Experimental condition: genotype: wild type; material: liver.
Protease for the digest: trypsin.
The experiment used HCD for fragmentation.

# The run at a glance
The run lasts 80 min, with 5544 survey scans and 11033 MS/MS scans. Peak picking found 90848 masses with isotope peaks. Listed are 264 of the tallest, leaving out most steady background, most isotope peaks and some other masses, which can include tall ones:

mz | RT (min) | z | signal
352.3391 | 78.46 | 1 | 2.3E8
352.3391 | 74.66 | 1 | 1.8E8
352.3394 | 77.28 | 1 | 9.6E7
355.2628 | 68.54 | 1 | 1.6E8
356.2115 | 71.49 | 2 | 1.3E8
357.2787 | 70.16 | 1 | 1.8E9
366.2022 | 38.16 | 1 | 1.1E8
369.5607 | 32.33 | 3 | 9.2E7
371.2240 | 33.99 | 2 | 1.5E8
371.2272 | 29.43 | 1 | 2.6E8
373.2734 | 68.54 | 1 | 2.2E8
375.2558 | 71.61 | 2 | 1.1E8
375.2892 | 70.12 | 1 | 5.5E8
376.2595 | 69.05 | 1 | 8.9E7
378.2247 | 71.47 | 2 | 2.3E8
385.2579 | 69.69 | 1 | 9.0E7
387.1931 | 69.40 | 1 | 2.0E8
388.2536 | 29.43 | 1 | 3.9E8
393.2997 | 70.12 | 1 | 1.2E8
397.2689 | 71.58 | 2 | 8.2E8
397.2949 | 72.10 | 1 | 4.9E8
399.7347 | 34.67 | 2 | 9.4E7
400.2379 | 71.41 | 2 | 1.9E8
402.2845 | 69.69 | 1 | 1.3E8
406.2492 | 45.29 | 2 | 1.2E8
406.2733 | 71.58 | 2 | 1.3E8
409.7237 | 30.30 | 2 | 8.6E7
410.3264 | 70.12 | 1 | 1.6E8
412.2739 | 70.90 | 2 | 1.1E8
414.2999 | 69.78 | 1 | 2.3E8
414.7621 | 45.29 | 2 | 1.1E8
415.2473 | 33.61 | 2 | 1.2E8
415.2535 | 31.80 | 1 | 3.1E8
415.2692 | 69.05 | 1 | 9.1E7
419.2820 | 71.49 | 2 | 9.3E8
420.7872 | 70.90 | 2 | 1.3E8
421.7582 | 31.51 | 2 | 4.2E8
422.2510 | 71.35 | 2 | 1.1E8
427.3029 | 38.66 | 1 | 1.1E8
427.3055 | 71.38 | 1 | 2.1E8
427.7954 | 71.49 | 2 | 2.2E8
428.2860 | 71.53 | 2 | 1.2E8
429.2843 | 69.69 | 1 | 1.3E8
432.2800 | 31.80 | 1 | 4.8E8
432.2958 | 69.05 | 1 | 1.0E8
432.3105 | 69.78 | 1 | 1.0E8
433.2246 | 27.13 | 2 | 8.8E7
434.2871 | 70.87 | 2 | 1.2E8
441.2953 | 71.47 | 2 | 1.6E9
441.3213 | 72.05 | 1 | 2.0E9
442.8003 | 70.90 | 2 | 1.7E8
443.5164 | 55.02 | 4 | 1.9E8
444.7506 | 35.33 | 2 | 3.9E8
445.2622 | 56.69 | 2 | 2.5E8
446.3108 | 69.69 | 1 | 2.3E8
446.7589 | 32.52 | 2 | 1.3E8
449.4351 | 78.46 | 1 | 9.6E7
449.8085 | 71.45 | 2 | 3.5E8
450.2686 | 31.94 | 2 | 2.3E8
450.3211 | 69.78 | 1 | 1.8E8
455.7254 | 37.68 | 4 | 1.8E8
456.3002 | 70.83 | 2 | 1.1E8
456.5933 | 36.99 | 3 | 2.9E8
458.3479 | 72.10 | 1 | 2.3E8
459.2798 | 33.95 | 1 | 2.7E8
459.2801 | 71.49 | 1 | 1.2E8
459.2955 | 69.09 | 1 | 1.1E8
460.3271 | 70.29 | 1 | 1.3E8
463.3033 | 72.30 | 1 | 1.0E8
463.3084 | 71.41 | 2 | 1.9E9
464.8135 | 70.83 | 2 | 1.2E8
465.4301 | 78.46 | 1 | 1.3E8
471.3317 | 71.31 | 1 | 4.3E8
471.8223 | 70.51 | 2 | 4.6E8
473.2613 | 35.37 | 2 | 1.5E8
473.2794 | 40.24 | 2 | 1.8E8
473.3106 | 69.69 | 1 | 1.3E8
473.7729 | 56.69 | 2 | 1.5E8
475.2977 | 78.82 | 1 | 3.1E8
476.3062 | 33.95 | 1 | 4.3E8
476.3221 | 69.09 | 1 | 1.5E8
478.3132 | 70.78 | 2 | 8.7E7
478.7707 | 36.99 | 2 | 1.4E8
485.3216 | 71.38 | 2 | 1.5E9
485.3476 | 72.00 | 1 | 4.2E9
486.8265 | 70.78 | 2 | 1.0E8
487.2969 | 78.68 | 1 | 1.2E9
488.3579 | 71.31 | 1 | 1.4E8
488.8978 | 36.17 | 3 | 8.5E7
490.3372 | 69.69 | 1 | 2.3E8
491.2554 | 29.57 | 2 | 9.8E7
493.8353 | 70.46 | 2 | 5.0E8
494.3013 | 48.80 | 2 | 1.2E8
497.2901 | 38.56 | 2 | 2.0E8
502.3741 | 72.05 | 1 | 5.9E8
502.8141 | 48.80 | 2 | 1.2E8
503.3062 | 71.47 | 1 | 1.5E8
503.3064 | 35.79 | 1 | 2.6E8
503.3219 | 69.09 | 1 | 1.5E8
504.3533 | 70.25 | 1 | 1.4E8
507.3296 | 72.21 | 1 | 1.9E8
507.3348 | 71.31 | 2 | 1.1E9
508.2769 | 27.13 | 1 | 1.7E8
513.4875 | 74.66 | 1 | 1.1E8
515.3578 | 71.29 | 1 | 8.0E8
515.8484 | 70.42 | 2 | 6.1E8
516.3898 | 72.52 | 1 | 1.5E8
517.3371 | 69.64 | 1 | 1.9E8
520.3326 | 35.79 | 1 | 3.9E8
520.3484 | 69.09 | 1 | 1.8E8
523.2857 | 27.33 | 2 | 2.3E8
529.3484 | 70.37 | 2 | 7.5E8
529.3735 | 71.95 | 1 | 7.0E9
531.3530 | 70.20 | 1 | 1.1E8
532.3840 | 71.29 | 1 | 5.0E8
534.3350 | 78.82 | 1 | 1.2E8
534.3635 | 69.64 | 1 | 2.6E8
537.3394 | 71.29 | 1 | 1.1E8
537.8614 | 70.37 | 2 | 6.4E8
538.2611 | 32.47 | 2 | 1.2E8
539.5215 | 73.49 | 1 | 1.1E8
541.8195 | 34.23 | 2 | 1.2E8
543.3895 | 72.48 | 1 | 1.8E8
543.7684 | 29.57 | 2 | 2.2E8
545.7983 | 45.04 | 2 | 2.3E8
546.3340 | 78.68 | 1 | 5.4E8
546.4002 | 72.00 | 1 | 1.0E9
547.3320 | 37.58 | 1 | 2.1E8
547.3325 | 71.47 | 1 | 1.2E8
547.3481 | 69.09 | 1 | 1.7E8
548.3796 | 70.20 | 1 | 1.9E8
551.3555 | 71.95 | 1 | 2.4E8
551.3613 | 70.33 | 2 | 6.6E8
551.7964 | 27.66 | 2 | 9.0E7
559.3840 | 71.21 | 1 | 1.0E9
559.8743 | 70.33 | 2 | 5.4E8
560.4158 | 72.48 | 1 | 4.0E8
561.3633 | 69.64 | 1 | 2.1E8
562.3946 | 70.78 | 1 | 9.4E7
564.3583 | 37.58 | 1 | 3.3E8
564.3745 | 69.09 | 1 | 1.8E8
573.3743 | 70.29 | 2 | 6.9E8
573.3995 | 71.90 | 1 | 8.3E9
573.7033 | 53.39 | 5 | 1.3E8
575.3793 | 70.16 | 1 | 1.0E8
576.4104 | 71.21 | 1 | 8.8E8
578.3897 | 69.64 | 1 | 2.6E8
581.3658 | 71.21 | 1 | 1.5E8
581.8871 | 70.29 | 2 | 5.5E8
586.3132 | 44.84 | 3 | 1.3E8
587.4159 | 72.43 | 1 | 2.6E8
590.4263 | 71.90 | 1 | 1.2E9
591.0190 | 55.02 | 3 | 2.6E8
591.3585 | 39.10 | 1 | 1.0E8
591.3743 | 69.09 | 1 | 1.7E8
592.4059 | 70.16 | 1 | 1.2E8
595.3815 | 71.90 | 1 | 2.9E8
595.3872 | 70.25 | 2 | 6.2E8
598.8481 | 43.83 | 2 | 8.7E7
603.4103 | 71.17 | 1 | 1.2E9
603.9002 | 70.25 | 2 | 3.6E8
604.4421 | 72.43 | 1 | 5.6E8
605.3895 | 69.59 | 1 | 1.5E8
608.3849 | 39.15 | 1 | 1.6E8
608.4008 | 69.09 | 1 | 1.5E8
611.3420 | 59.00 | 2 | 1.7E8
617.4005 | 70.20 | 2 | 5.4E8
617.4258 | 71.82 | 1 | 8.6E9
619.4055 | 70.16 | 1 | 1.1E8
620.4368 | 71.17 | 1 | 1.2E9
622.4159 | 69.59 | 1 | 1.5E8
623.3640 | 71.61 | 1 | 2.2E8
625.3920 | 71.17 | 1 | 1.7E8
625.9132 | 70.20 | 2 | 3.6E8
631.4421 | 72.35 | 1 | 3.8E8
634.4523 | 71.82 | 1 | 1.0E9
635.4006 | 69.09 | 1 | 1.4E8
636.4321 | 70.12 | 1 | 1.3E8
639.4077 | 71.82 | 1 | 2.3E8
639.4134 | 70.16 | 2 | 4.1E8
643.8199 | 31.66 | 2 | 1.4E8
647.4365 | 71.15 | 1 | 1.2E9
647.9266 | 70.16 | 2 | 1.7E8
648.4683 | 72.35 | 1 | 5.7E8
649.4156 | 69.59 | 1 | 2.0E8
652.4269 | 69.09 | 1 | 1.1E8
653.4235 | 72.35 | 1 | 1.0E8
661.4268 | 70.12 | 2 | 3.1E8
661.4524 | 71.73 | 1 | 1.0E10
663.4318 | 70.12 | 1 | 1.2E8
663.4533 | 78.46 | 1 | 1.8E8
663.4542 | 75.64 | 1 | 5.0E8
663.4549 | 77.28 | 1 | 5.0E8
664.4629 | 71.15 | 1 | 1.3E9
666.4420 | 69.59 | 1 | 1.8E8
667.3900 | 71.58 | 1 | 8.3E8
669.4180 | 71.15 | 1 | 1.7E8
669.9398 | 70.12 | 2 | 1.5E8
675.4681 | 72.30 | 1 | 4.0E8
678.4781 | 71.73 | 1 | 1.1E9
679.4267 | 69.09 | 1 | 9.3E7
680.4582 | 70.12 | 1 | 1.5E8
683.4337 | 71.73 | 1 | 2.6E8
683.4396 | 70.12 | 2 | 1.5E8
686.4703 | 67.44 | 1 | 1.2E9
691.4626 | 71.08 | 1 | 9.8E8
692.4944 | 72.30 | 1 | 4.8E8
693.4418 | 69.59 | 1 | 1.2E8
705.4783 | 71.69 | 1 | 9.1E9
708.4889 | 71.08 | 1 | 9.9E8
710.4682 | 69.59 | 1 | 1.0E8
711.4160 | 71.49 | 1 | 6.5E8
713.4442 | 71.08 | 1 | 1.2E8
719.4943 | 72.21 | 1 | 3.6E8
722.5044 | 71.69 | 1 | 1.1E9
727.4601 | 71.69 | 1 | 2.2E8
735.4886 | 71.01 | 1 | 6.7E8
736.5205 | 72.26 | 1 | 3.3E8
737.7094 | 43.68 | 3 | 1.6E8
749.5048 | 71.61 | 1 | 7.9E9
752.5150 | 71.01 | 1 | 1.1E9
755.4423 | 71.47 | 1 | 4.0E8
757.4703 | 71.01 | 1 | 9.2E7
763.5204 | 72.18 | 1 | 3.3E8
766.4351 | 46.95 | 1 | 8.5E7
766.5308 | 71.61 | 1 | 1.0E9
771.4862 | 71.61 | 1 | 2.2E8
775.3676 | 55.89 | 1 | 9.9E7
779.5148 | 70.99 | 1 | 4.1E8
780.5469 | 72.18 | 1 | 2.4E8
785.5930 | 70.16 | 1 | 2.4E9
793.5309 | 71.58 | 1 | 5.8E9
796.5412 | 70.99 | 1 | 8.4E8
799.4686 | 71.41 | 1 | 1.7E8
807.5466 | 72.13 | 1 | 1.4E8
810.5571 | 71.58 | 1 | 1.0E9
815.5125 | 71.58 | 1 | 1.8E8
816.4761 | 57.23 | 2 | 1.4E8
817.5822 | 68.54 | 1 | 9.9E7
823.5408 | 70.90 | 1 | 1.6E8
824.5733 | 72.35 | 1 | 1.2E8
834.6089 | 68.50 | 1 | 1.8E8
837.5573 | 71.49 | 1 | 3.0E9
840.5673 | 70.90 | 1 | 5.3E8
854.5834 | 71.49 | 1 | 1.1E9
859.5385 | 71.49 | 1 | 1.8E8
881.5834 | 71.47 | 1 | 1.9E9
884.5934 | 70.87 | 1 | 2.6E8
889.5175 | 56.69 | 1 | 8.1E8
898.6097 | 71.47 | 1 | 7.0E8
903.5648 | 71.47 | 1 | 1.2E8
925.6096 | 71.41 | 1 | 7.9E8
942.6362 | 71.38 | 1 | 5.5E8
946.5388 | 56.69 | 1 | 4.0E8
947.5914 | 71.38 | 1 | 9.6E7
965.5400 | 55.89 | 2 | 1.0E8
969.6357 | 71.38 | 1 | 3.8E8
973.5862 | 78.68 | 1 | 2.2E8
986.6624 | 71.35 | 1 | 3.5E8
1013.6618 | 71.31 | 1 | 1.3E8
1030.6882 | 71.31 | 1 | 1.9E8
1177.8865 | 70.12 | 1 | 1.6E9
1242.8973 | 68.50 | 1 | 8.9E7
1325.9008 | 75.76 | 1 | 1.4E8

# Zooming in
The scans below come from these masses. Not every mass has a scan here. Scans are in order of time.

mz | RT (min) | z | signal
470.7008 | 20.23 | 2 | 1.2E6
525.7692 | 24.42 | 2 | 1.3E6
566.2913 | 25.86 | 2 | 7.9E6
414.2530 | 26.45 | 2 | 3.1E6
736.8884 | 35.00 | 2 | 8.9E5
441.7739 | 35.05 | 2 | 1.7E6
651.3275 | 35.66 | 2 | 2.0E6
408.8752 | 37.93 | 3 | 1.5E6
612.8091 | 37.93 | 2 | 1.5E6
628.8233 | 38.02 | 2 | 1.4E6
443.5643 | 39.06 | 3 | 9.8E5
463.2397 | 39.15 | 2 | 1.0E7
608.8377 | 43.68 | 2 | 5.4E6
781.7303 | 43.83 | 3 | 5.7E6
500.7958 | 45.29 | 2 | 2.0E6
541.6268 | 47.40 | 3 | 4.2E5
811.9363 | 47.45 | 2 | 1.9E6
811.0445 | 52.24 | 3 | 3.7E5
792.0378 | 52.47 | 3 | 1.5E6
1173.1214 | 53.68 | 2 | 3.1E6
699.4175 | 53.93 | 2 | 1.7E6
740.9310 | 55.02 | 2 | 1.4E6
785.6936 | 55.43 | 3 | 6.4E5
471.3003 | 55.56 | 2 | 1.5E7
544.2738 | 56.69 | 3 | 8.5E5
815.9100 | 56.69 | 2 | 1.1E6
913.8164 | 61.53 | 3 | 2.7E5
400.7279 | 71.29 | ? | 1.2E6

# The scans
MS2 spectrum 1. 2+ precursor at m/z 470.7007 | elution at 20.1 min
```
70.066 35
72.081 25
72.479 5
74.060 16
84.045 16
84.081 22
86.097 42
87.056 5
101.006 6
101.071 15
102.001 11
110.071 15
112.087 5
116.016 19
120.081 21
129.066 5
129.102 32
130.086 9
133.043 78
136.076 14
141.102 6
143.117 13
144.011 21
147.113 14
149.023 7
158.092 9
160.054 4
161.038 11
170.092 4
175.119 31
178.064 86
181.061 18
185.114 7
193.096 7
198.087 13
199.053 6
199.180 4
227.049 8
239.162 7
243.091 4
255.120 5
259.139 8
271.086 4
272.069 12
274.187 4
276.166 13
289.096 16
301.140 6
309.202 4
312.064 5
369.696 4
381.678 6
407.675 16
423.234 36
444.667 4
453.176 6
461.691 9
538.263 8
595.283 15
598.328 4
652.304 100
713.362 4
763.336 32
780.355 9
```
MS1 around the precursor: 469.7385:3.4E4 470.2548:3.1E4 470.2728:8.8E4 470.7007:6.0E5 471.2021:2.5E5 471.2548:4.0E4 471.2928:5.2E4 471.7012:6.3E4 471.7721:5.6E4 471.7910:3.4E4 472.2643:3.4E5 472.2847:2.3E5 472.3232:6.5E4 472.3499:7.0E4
Rank 1: C[Carbamidomethyl]QGGDFTR [confident, 99%]
Interpreted peaks:
74.060,immonium T
84.045,immonium Q-NH3
101.071,immonium Q
112.087,immonium R-NH3
120.081,immonium F
133.043,a1
158.092,y1-NH3
175.119,y1
259.139,y2-NH3
271.086,b2-H2O
272.069,b2-NH3
276.166,y2
289.096,b2
381.678,y7-H2O²⁺
423.234,y3
461.691,p-H2O²⁺
538.263,y4
595.283,y5
652.304,y6
763.336,y7-NH3
780.355,y7

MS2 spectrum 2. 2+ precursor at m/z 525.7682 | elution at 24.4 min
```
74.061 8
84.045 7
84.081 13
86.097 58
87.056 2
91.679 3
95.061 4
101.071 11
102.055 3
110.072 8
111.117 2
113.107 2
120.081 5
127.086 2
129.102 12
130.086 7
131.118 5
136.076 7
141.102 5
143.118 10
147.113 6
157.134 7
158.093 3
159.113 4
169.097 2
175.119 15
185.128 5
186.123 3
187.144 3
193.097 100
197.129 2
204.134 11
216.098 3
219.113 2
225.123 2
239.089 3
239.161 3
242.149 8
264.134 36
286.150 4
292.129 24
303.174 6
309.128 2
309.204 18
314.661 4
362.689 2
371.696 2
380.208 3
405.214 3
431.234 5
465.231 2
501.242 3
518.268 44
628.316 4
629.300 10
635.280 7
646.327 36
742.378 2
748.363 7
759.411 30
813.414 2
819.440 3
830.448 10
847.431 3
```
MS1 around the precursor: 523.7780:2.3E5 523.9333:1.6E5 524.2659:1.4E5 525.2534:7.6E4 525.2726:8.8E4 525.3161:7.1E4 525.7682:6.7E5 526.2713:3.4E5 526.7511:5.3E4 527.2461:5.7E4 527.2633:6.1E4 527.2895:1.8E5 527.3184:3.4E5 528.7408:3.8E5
Rank 1: [Carbamidomethyl]-YALQSQQR [fairly confident, 85%] or anything else [doubtful, 15%]
Interpreted peaks:
84.045,immonium Q-NH3
86.097,immonium L/I
101.071,immonium Q
136.076,immonium Y
157.134,internal AL-CO
158.093,y1-NH3
175.119,y1
185.128,internal AL
193.097,a1
216.098,internal QS
242.149,internal LQ
264.134,a2
286.150,y2-NH3
292.129,b2
303.174,y2
314.661,y5-H2O²⁺
371.696,y6-NH3²⁺
380.208,y6²⁺
405.214,b3
431.234,y3
501.242,y4-NH3
518.268,y4
628.316,y5-H2O
629.300,y5-NH3
646.327,y5
742.378,y6-NH3
748.363,b6
759.411,y6
813.414,y7-NH3
830.448,y7

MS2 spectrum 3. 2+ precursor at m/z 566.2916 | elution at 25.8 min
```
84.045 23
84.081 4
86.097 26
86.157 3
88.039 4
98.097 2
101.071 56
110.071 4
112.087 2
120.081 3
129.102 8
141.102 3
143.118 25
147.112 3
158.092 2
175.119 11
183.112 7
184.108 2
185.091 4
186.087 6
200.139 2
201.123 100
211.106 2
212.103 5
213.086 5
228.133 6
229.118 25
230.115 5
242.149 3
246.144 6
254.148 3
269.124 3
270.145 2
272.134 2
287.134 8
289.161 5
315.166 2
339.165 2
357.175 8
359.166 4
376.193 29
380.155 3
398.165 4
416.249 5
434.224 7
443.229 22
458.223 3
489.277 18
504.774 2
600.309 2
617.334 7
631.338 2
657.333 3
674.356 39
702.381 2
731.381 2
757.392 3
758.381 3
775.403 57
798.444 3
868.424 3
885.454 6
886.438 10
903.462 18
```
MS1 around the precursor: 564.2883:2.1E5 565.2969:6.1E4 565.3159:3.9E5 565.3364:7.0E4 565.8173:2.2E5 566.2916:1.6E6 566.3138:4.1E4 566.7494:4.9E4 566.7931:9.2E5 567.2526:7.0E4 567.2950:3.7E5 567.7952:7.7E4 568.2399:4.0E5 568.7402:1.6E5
Rank 1: DLQTGQISNR [confident, 99%]
Interpreted peaks:
84.045,immonium Q-NH3
86.097,immonium L/I
88.039,a1
101.071,immonium Q
112.087,immonium R-NH3
158.092,y1-NH3
175.119,y1
186.087,internal GQ
201.123,a2
211.106,b2-H2O
212.103,internal QT-H2O
229.118,b2
230.115,internal QT
242.149,internal LQ
269.124,internal QTG-H2O
272.134,y2-NH3
287.134,internal QTG
289.161,y2
315.166,internal ISN
339.165,b3-H2O
357.175,b3
359.166,y3-NH3
376.193,y3
443.229,y8-H2O²⁺
458.223,b4
489.277,y4
600.309,y5-NH3
617.334,y5
657.333,y6-NH3
674.356,y6
757.392,y7-H2O
758.381,y7-NH3
775.403,y7
885.454,y8-H2O
886.438,y8-NH3
903.462,y8

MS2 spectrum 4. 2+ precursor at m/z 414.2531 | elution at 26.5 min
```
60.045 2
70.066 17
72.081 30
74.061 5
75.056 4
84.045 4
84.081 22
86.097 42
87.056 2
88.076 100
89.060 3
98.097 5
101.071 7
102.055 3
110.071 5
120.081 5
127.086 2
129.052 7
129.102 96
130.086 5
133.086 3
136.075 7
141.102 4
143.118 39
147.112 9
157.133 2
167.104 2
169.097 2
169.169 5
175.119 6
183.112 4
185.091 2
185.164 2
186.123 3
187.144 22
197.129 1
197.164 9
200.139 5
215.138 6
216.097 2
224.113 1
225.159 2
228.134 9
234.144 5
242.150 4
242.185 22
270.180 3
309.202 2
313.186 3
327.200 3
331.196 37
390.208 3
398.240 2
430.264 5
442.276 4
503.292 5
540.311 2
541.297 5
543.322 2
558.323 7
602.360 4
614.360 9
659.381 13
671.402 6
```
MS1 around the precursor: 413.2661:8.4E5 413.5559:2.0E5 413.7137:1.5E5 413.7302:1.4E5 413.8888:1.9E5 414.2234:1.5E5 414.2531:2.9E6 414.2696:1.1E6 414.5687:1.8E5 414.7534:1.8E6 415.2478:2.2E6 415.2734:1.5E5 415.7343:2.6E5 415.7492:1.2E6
Rank 1: [Carbamidomethyl]-VIQVPSK [fairly confident, 90%]
Interpreted peaks:
60.045,immonium S
70.066,immonium P
72.081,immonium V
84.045,immonium Q-NH3
84.081,immonium K-NH3
86.097,immonium L/I
101.071,immonium Q
129.102,a1
130.086,y1-NH3
147.112,y1
185.091,internal PS
197.129,internal VP
200.139,internal QV-CO
228.134,internal QV
234.144,y2
242.150,internal IQ
242.185,a2
270.180,b2
313.186,y3-H2O
327.200,y6-H2O²⁺
331.196,y3
398.240,b3
430.264,y4
540.311,y5-H2O
541.297,y5-NH3
558.323,y5
671.402,y6

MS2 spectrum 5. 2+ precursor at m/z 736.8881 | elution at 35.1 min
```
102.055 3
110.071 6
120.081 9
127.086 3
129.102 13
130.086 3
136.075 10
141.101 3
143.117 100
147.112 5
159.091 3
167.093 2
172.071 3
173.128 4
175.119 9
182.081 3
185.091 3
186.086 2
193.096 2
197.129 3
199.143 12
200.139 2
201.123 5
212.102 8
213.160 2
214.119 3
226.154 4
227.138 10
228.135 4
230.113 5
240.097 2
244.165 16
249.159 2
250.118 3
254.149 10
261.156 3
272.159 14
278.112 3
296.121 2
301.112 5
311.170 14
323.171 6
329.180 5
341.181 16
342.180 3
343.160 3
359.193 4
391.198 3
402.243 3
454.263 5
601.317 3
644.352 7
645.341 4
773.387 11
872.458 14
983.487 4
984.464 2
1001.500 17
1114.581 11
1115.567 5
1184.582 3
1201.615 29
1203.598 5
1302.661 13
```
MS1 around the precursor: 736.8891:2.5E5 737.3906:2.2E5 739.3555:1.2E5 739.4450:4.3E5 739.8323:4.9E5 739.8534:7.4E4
Rank 1: [Carbamidomethyl]-ITSLEVENQNLR [fairly confident, 85%] or anything else [doubtful, 15%]
Interpreted peaks:
102.055,immonium E
143.117,a1
173.128,internal SL-CO
175.119,y1
200.139,internal NL-CO
201.123,internal SL
228.135,internal NL
244.165,a2
254.149,b2-H2O
272.159,b2
341.181,b3-H2O
343.160,internal VEN
359.193,b3
402.243,y3
454.263,b4-H2O
601.317,b5
644.352,y5
773.387,y6
872.458,y7
983.487,y8-H2O
984.464,y8-NH3
1001.500,y8
1114.581,y9
1184.582,y10-NH3
1201.615,y10
1302.661,y11

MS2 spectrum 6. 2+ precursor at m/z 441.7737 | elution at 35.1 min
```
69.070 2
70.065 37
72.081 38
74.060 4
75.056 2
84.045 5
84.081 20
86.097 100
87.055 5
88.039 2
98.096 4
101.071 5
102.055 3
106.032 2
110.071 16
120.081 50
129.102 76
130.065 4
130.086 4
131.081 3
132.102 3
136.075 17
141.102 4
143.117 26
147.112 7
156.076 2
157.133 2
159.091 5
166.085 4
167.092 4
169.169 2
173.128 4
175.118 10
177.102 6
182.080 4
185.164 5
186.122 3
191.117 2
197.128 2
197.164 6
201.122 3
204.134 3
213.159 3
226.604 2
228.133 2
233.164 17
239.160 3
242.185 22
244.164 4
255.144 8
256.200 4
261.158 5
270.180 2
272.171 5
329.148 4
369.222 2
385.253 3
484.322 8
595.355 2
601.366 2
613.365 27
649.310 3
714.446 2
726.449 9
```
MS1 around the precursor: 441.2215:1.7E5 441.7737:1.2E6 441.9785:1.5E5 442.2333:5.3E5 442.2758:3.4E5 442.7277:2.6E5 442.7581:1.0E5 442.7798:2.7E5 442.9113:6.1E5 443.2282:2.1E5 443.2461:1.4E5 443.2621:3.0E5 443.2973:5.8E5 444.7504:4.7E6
Rank 1: [Carbamidomethyl]-VIEVLPR [leaning, 75%] or anything else [doubtful, 25%]
Interpreted peaks:
70.065,immonium P
72.081,immonium V
84.045,immonium E-H2O
86.097,immonium L/I
102.055,immonium E
129.102,a1
175.118,y1
185.164,internal VL-CO
213.159,internal VL
242.185,a2
255.144,y2-NH3
270.180,b2
272.171,y2
385.253,y3
484.322,y4
595.355,y5-H2O
613.365,y5
726.449,y6

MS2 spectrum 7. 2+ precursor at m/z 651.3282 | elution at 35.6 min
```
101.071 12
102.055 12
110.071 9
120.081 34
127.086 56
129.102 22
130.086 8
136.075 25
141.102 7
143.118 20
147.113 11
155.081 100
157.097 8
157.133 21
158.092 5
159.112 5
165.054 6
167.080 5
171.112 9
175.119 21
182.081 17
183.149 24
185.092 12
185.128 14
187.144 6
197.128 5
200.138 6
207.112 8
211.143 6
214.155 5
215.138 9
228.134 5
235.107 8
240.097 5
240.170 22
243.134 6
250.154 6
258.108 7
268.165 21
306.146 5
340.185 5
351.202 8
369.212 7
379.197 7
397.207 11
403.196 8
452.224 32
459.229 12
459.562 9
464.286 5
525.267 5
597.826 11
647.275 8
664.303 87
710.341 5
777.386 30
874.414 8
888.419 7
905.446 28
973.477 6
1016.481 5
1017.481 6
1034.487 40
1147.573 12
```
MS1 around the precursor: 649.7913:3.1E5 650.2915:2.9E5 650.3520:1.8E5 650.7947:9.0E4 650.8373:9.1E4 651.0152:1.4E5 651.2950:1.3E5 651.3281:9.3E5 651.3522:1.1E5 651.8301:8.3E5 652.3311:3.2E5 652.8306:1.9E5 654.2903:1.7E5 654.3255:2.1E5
Rank 1: GPIEQLPDYNR [confident, 99%]
Interpreted peaks:
101.071,immonium Q
102.055,immonium E
127.086,a2
136.075,immonium Y
155.081,b2
158.092,y1-NH3
175.119,y1
183.149,internal PI-CO
211.143,internal PI
215.138,internal IE-CO
240.097,internal EQ-H2O
240.170,a3
243.134,internal IE
250.154,b3-H2O
258.108,internal EQ
268.165,b3
340.185,internal PIE
369.212,a4
379.197,b4-H2O
397.207,b4
452.224,y3
525.267,b5
647.275,y5-NH3
664.303,y5
777.386,y6
888.419,y7-NH3
905.446,y7
1016.481,y8-H2O
1017.481,y8-H2O+i
1034.487,y8
1147.573,y9

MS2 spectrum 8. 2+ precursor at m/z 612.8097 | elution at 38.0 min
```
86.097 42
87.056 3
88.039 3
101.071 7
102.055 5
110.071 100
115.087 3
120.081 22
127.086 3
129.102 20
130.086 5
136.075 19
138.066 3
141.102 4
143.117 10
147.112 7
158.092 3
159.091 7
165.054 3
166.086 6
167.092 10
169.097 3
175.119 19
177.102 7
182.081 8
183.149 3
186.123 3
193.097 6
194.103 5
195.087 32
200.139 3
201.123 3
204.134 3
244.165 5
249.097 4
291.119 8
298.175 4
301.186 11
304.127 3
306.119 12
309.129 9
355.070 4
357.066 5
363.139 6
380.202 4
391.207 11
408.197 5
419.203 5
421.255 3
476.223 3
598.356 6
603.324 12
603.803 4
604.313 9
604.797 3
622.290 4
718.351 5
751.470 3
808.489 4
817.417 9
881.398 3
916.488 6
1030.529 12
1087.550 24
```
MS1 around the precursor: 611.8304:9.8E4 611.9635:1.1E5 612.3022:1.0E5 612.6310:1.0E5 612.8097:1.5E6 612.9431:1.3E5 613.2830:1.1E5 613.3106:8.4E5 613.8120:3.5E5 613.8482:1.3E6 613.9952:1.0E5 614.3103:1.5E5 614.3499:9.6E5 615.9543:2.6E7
Rank 1: HGNVVDLWER [confident, 99%]
Interpreted peaks:
86.097,immonium L/I
87.056,immonium N
88.039,immonium D
102.055,immonium E
110.071,immonium H
158.092,y1-NH3
159.091,immonium W
167.092,a2
175.119,y1
195.087,b2
291.119,b3-H2O
309.129,b3
380.202,a4
408.197,b4
603.324,y4
603.803,p-H2O²⁺
622.290,b6
718.351,y5
817.417,y6
916.488,y7
1030.529,y8
1087.550,y9

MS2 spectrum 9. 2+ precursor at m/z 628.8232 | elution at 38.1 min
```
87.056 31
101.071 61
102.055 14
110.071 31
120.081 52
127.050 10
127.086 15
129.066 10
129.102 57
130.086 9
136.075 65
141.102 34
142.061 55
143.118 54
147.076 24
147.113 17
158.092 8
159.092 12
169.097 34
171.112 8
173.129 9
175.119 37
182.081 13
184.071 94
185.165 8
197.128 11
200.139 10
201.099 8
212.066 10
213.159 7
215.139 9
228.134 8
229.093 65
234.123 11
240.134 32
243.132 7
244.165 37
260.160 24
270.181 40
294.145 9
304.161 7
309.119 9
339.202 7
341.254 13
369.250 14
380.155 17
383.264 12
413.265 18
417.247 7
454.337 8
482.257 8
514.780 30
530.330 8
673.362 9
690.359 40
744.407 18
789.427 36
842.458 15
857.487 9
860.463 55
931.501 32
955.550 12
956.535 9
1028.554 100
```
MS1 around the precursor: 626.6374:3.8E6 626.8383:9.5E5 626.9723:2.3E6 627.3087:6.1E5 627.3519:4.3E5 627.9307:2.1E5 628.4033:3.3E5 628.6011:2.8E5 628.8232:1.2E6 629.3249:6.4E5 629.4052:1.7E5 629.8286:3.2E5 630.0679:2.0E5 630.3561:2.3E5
Rank 1: [Carbamidomethyl]-GNPAAVC[Carbamidomethyl]LLER [leaning, 65%] or anything else [doubtful, 35%]
Interpreted peaks:
87.056,a1
102.055,immonium E
158.092,y1-NH3
175.119,y1
201.099,a2
212.066,b2-NH3
229.093,b2
240.134,internal PAA
304.161,y2
309.119,b3-NH3
339.202,internal PAAV
380.155,b4-NH3
417.247,y3
514.780,y9²⁺
530.330,y4
690.359,y5
789.427,y6
842.458,y7-H2O
860.463,y7
931.501,y8
1028.554,y9

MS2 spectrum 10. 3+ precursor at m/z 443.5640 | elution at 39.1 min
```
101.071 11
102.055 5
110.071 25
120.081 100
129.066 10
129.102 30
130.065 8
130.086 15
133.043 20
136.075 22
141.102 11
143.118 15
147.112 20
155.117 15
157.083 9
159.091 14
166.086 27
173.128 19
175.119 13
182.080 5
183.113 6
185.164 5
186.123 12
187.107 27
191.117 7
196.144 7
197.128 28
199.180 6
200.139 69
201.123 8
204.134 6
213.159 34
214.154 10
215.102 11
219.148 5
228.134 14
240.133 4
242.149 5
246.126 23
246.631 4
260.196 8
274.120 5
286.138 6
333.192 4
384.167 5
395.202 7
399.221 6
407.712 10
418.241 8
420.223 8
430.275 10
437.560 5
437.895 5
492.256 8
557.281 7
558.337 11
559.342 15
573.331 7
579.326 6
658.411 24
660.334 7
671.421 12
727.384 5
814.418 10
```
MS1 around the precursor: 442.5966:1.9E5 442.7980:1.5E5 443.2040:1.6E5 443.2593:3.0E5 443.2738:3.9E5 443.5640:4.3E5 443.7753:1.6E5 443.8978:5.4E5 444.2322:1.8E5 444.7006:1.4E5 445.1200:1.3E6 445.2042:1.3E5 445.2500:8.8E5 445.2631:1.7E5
Rank 1: QIC[Carbamidomethyl]LSGLHSWK [confident, 99%]
Interpreted peaks:
101.071,a1
110.071,immonium H
129.102,y1-H2O
130.086,y1-NH3
133.043,immonium C(cam)
147.112,y1
159.091,immonium W
214.154,a2
242.149,b2
333.192,y2
384.167,b3-H2O
407.712,y7²⁺
420.223,y3
437.560,p-H2O³⁺
437.895,p-H2O³⁺+i
557.281,y4
727.384,y6
814.418,y7

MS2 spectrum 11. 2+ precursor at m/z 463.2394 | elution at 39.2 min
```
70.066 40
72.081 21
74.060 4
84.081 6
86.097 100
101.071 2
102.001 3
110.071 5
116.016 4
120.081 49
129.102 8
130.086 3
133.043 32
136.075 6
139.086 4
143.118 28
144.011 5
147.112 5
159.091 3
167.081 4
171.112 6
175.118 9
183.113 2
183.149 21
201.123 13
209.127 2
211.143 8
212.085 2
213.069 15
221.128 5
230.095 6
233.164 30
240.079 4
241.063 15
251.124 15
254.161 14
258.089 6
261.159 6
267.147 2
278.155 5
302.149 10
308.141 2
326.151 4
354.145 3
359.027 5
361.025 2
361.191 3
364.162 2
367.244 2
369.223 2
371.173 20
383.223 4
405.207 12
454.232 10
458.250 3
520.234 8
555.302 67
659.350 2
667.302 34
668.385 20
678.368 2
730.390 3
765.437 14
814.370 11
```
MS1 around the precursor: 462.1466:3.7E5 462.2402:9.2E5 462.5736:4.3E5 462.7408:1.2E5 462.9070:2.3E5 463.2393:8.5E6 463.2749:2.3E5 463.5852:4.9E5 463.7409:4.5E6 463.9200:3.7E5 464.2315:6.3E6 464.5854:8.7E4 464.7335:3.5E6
Rank 1: C[Carbamidomethyl]PLPRPW [confident, 99%]
Interpreted peaks:
70.066,immonium P
86.097,immonium L/I
133.043,a1
159.091,immonium W
183.149,internal PL-CO
211.143,internal PL
230.095,a2
240.079,b2-H2O
254.161,internal PR
258.089,b2
278.155,y4²⁺
302.149,y2
361.191,b6²⁺
367.244,internal LPR
371.173,b3
383.223,y6²⁺
454.232,p-H2O²⁺
458.250,y3
555.302,y4
668.385,y5
765.437,y6

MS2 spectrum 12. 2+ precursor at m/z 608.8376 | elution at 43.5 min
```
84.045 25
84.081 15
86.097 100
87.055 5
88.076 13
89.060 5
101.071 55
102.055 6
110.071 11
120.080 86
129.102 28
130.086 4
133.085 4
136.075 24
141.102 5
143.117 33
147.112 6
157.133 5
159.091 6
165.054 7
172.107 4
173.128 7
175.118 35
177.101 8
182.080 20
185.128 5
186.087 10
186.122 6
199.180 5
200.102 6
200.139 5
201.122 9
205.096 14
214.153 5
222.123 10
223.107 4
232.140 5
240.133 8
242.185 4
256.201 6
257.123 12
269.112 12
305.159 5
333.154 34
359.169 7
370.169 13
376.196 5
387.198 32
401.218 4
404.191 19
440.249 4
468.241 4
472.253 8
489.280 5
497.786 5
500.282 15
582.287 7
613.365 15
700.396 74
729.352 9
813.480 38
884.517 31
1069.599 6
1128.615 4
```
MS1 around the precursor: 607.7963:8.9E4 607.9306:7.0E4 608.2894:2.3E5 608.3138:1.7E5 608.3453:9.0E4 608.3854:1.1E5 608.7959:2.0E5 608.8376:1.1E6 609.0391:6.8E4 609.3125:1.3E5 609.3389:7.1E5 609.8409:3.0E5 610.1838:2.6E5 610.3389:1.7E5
Rank 1: FGQAISLLPDR [confident, 99%]
Interpreted peaks:
84.045,immonium Q-NH3
86.097,immonium L/I
101.071,immonium Q
120.080,immonium F
157.133,internal AI-CO
172.107,internal QA-CO
173.128,internal IS-CO
175.118,y1
177.101,a2
185.128,internal AI
186.087,internal GQ
200.102,internal QA
201.122,internal IS
205.096,b2
257.123,internal GQA
305.159,a3
333.154,b3
370.169,y3-NH3
376.196,a4
387.198,y3
404.191,b4
497.786,y9-H2O²⁺
500.282,y4
613.365,y5
700.396,y6
813.480,y7
884.517,y8
1069.599,y10

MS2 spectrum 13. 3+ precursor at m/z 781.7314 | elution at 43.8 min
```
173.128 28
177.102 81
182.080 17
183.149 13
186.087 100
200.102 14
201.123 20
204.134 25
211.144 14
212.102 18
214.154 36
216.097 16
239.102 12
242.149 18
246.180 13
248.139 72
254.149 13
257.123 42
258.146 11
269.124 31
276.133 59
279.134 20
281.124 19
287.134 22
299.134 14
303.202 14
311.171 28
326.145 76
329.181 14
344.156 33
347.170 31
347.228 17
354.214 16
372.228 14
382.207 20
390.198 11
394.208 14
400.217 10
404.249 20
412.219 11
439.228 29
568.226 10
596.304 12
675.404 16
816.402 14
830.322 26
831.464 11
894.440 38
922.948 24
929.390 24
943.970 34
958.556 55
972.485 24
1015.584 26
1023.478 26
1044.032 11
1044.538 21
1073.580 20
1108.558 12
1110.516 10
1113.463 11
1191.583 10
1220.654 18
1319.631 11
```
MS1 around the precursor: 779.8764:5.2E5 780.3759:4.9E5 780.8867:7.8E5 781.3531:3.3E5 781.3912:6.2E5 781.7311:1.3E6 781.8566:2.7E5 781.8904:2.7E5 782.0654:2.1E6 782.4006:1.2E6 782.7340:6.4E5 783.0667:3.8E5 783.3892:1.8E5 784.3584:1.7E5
Rank 1: [Carbamidomethyl]-AGASIVGVNC[Carbamidomethyl]HFDPSVSLQTVK [leaning, 70%] or anything else [doubtful, 30%]
Interpreted peaks:
186.087,b2
216.097,internal GAS
246.180,y2
257.123,b3
311.171,internal SLQ-H2O
326.145,b4-H2O
329.181,internal SLQ
344.156,b4
347.228,y3
439.228,b5-H2O
675.404,y6
816.402,y14²⁺
894.440,y16²⁺
943.970,y17²⁺
958.556,y9
1044.032,y19²⁺
1044.538,y19²⁺+i
1073.580,y10
1220.654,y11

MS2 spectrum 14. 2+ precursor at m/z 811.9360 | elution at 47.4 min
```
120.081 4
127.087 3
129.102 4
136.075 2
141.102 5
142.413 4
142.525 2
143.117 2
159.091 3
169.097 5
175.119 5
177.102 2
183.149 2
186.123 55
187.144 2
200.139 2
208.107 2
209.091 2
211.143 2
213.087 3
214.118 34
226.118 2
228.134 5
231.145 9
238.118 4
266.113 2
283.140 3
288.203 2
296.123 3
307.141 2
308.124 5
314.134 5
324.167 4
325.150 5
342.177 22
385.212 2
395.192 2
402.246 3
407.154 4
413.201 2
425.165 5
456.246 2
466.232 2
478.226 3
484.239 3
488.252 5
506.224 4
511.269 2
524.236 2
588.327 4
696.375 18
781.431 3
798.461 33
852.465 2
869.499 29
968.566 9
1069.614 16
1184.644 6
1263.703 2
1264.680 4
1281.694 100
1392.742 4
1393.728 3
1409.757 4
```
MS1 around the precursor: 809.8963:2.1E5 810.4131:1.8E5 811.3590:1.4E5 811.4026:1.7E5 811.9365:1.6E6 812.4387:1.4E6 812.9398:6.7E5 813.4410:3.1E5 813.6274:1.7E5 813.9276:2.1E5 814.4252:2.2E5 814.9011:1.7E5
Rank 1: NVQPDTVAPIWNLR [confident, 99%]
Interpreted peaks:
141.102,internal AP-CO
159.091,immonium W
169.097,internal AP
175.119,y1
183.149,internal PI-CO
186.123,a2
200.139,internal VQ-CO
211.143,internal PI
213.087,internal PD
214.118,b2
226.118,internal QP
228.134,internal VQ
288.203,y2
296.123,internal PDT-H2O
314.134,internal PDT
324.167,b3-H2O
325.150,b3-NH3
342.177,b3
402.246,y3
413.201,internal PDTV
484.239,internal PDTVA
511.269,internal PIWN
588.327,y4
696.375,y12-H2O²⁺
781.431,y6-NH3
798.461,y6
852.465,y7-NH3
869.499,y7
968.566,y8
1069.614,y9
1184.644,y10
1281.694,y11
1409.757,y12

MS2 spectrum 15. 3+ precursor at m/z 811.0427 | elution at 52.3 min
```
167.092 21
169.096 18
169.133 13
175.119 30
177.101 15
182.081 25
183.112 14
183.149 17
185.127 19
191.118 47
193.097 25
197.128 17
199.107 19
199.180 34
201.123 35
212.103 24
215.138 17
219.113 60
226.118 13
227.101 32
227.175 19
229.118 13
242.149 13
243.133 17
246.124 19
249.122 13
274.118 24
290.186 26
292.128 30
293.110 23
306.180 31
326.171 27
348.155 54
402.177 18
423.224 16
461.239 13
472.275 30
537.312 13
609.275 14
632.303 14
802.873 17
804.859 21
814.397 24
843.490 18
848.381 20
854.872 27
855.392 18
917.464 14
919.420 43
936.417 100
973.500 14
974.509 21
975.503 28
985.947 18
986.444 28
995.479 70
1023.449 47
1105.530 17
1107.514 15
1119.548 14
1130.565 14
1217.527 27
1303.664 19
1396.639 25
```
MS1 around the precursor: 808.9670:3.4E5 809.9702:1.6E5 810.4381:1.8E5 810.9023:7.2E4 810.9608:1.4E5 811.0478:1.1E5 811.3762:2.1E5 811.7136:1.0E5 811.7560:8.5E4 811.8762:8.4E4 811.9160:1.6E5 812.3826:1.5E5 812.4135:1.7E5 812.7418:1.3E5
Rank 1: FAELVYTGFWH[Carbamidomethyl]SPEC[Carbamidomethyl]EFVR [tentative, 40%] or anything else [tentative, 60%]
Interpreted peaks:
175.119,y1
191.118,a2
219.113,b2
348.155,b3
461.239,b4
609.275,y9²⁺
854.872,y13²⁺
936.417,y7
985.947,y15²⁺
986.444,y15²⁺+i
1023.449,y8
1217.527,y9

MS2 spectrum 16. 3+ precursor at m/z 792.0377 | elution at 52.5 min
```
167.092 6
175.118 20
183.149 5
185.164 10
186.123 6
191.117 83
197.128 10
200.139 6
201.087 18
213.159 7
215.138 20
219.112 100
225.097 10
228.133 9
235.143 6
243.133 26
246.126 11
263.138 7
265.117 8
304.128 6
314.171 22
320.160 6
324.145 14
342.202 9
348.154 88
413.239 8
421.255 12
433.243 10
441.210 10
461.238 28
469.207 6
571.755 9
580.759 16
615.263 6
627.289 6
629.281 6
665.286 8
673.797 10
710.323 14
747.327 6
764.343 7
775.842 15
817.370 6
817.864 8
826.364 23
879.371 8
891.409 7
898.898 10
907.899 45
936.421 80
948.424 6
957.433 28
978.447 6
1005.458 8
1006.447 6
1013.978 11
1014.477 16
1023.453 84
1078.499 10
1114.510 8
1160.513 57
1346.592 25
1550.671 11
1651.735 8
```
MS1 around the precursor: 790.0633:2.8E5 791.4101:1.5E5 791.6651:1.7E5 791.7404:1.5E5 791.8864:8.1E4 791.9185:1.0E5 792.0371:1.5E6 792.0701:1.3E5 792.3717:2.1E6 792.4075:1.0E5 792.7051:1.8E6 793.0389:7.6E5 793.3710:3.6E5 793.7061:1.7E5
Rank 1: FAELVYTGFWHSPEC[Carbamidomethyl]EFVR [confident, 99%]
Interpreted peaks:
175.118,y1
185.164,internal LV-CO
191.117,a2
201.087,internal AE
213.159,internal LV
215.138,internal EL-CO
219.112,b2
225.097,internal HS
235.143,internal VY-CO
243.133,internal EL
263.138,internal VY
265.117,internal YT
314.171,internal AEL
320.160,a3
324.145,internal WH
342.202,internal ELV
348.154,b3
413.239,internal AELV
421.255,y3
433.243,a4
461.238,b4
469.207,internal YTGF
571.755,y9-H2O²⁺
580.759,y9²⁺
665.286,y10-NH3²⁺
673.797,y10²⁺
710.323,y5
747.327,y11²⁺
775.842,y12²⁺
817.370,y13-H2O²⁺
817.864,y13-H2O²⁺+i
826.364,y13²⁺
898.898,y14-H2O²⁺
907.899,y14²⁺
936.421,y7
948.424,y15-H2O²⁺
957.433,y15²⁺
1013.978,y16²⁺
1014.477,y16²⁺+i
1023.453,y8
1078.499,y17²⁺
1160.513,y9
1346.592,y10
1550.671,y12
1651.735,y13

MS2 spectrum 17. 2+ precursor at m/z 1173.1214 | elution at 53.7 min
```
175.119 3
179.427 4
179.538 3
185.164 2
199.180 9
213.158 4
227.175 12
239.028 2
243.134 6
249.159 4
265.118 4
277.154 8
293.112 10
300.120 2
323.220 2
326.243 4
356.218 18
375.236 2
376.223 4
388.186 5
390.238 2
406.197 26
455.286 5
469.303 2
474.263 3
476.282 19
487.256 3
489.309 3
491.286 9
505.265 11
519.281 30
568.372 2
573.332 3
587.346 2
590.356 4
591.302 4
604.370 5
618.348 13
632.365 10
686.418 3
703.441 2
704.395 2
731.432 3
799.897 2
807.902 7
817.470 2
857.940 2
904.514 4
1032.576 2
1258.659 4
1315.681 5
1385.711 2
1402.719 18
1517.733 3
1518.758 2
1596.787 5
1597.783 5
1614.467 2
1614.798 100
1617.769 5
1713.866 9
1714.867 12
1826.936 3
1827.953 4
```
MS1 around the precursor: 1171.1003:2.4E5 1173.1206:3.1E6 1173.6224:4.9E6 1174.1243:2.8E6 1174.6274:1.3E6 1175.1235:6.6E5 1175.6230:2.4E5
Rank 1: IIEYLVPDSGPEQSLLDTSLR [confident, 99%]
Interpreted peaks:
175.119,y1
185.164,internal LV-CO
199.180,a2
213.158,internal LV
227.175,b2
243.134,internal IE
249.159,internal YL-CO
265.118,internal EY-CO
277.154,internal YL
293.112,internal EY
300.120,internal PDS
356.218,b3
375.236,y3
376.223,internal YLV
388.186,internal IEY-H2O
406.197,internal IEY
476.282,y4
491.286,a4
505.265,internal EYLV
519.281,b4
591.302,y5
604.370,a5
632.365,b5
703.441,a6
704.395,y6
731.432,b6
807.902,y15²⁺
817.470,y7
904.514,y8
1032.576,y9
1258.659,y11
1315.681,y12
1402.719,y13
1517.733,y14
1596.787,y15-H2O
1597.783,y15-NH3
1614.798,y15
1713.866,y16
1714.867,y16+i
1826.936,y17
1827.953,y17+i

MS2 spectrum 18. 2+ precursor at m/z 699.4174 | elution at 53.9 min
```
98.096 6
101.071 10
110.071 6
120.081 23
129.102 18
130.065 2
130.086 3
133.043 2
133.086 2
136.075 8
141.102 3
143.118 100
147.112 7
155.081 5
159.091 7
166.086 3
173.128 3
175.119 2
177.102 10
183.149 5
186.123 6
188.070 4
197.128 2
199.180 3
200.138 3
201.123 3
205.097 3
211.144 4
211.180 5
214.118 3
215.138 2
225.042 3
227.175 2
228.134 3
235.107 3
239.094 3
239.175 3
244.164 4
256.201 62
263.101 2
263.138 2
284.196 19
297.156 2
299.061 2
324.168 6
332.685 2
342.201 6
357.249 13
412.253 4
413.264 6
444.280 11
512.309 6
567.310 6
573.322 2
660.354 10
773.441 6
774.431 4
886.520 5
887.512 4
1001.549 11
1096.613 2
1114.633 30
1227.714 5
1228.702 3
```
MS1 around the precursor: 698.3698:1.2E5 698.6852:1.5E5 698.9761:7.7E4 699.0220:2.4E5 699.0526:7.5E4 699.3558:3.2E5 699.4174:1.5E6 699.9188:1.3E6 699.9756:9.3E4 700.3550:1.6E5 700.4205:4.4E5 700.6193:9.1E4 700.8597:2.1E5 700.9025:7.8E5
Rank 1: [Carbamidomethyl]-IILDLISESPIK [fairly confident, 85%] or anything else [doubtful, 15%]
Interpreted peaks:
129.102,y1-H2O
130.086,y1-NH3
143.118,a1
147.112,y1
173.128,internal IS-CO
183.149,internal PI-CO
199.180,internal IL-CO
201.123,internal IS
211.144,internal PI
227.175,internal IL
256.201,a2
284.196,b2
342.201,internal ILD
357.249,y3
444.280,y4
512.309,b4
573.322,y5
660.354,y6
773.441,y7
886.520,y8
1001.549,y9
1096.613,y10-H2O
1114.633,y10
1227.714,y11

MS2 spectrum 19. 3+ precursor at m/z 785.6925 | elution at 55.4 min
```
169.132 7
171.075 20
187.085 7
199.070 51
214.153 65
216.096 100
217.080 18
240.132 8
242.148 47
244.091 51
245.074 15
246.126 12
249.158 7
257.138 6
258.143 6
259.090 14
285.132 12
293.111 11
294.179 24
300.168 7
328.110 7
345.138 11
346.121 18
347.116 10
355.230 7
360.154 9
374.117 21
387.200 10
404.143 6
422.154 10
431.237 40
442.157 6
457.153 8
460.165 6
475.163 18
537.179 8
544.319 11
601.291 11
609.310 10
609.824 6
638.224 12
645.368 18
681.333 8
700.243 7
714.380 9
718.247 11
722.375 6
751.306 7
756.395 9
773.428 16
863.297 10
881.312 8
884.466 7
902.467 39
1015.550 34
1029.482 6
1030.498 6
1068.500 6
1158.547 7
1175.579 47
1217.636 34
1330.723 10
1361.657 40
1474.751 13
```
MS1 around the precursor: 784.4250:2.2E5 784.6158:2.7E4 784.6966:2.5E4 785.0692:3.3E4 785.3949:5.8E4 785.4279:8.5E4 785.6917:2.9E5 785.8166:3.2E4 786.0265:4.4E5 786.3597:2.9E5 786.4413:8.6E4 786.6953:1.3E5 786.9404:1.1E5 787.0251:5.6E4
Rank 1: [Carbamidomethyl]-GETDEEYLWC[Carbamidomethyl]IEQTLHFK [leaning, 70%] or anything else [doubtful, 30%]
Interpreted peaks:
199.070,internal TD-H2O
216.096,a2
217.080,internal TD
244.091,b2
245.074,internal DE
257.138,internal HF-CO
259.090,internal EE
285.132,internal HF
293.111,internal EY
294.179,y2
300.168,internal LW
328.110,internal ETD-H2O
345.138,b3
346.121,internal ETD
347.116,internal WC[Carbamidomethyl]
374.117,internal DEE
404.143,internal EEY-H2O
422.154,internal EEY
431.237,y3
442.157,b4-H2O
460.165,b4
475.163,internal ETDE
537.179,internal DEEY
544.319,y4
645.368,y5
681.333,y10²⁺
700.243,b6-H2O
718.247,b6
756.395,y6-NH3
773.428,y6
863.297,b7-H2O
881.312,b7
902.467,y7
1015.550,y8
1158.547,y9-NH3
1175.579,y9
1361.657,y10
1474.751,y11

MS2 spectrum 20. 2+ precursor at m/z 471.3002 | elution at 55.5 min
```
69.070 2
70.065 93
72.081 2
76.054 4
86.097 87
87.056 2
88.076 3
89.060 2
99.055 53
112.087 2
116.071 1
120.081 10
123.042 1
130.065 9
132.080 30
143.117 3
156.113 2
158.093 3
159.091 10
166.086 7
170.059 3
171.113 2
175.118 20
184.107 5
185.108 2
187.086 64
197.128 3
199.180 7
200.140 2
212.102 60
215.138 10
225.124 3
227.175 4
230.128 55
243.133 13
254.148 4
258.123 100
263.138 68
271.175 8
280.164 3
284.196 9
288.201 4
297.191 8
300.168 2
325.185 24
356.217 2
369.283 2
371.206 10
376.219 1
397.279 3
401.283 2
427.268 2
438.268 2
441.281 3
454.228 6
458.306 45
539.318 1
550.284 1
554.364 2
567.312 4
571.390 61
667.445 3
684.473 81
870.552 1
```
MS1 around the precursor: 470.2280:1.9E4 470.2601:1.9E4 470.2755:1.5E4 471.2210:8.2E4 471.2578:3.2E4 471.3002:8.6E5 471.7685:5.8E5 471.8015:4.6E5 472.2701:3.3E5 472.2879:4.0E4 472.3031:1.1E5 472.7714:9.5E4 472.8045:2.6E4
Rank 1: AWLLGLLR [confident, 99%]
Interpreted peaks:
86.097,immonium L/I
112.087,immonium R-NH3
143.117,internal LG-CO
158.093,y1-NH3
159.091,immonium W
171.113,internal LG
175.118,y1
199.180,internal LL-CO
227.175,internal LL
230.128,a2
258.123,b2
271.175,y2-NH3
284.196,internal LLG
288.201,y2
300.168,internal WL
371.206,b3
397.279,internal LLGL
401.283,y3
427.268,y7-NH3²⁺
441.281,y4-NH3
458.306,y4
554.364,y5-NH3
571.390,y5
667.445,y6-NH3
684.473,y6
870.552,y7

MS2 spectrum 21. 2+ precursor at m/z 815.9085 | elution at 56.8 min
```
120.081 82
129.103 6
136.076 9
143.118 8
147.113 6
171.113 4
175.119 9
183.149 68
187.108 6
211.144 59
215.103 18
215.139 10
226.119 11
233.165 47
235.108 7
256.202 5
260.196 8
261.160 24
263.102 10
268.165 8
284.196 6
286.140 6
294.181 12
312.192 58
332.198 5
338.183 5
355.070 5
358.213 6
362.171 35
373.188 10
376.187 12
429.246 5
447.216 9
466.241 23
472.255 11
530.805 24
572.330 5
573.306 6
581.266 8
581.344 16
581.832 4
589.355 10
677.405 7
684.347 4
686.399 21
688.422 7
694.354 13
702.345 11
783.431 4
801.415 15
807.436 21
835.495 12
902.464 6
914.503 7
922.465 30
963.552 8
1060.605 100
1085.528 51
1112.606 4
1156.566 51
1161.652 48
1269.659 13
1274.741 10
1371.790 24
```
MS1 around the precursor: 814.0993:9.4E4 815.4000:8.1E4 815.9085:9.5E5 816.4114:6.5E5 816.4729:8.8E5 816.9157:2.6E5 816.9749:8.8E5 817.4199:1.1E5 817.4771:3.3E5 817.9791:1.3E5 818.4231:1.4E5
Rank 1: VDFLAYDILDQYR [confident, 99%]
Interpreted peaks:
120.081,immonium F
136.076,immonium Y
175.119,y1
187.108,a2
215.103,b2
332.198,internal FLA
338.183,y2
362.171,b3
376.187,internal DFL
466.241,y3
581.266,y4
694.354,y5
807.436,y6
922.465,y7
1085.528,y8
1156.566,y9
1269.659,y10

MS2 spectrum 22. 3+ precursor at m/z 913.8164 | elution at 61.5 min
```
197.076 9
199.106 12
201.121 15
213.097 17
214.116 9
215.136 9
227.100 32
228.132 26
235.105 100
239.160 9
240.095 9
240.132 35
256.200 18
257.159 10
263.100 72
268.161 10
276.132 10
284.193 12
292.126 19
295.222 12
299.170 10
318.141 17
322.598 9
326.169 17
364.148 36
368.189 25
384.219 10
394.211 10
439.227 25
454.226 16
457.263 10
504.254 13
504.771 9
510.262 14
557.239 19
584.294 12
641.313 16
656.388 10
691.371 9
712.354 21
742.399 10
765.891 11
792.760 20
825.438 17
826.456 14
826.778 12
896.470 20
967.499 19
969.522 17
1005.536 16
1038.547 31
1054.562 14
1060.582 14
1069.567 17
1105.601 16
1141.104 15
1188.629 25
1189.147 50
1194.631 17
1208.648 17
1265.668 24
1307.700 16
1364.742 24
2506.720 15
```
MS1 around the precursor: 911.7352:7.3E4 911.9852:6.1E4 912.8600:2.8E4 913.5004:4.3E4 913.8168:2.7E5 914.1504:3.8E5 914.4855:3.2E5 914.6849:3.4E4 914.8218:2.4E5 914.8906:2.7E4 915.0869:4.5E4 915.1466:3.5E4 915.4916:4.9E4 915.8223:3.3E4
Rank 1: DFTPAAQAAFQKVVAGVAAALAHKYH[Carbamidomethyl] [fairly confident, 90%]
Interpreted peaks:
199.106,internal TP
213.097,y1
214.116,internal AAA
228.132,internal VAG
235.105,a2
240.132,internal PAA
257.159,internal QK
263.100,b2
276.132,internal FQ
299.170,internal AGVA
364.148,b3
368.189,internal PAAQ
439.227,internal PAAQA
504.254,y3
510.262,internal PAAQAA
641.313,y4
712.354,y5
792.760,y23³⁺
825.438,y6
896.470,y7
967.499,y8
969.522,y18²⁺
1005.536,b21-H2O²⁺
1038.547,y9
1060.582,y20-NH3²⁺
1188.629,y23²⁺
1194.631,y11
1265.668,y12
1364.742,y13

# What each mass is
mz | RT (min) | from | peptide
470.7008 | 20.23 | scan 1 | C[Carbamidomethyl]QGGDFTR
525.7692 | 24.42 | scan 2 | [Carbamidomethyl]-YALQSQQR
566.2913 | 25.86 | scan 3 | DLQTGQISNR
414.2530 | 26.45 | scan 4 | [Carbamidomethyl]-VIQVPSK
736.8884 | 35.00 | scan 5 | [Carbamidomethyl]-ITSLEVENQNLR
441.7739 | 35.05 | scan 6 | [Carbamidomethyl]-VIEVLPR (uncertain)
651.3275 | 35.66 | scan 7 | GPIEQLPDYNR
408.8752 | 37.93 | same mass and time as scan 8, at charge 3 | HGNVVDLWER
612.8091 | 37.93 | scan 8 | HGNVVDLWER
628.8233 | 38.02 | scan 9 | [Carbamidomethyl]-GNPAAVC[Carbamidomethyl]LLER (uncertain)
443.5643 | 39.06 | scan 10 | QIC[Carbamidomethyl]LSGLHSWK
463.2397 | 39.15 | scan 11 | C[Carbamidomethyl]PLPRPW
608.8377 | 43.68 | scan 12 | FGQAISLLPDR
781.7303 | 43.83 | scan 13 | [Carbamidomethyl]-AGASIVGVNC[Carbamidomethyl]HFDPSVSLQTVK (uncertain)
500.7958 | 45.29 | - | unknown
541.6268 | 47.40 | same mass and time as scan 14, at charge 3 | NVQPDTVAPIWNLR
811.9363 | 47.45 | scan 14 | NVQPDTVAPIWNLR
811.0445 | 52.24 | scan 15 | FAELVYTGFWH[Carbamidomethyl]SPEC[Carbamidomethyl]EFVR (only a guess)
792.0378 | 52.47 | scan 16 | FAELVYTGFWHSPEC[Carbamidomethyl]EFVR
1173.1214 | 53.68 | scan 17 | IIEYLVPDSGPEQSLLDTSLR
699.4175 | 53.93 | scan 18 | [Carbamidomethyl]-IILDLISESPIK
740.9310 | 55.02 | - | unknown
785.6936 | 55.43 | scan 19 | [Carbamidomethyl]-GETDEEYLWC[Carbamidomethyl]IEQTLHFK (uncertain)
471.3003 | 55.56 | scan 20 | AWLLGLLR
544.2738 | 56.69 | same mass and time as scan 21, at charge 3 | VDFLAYDILDQYR
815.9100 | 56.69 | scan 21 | VDFLAYDILDQYR
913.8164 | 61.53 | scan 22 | DFTPAAQAAFQKVVAGVAAALAHKYH[Carbamidomethyl]
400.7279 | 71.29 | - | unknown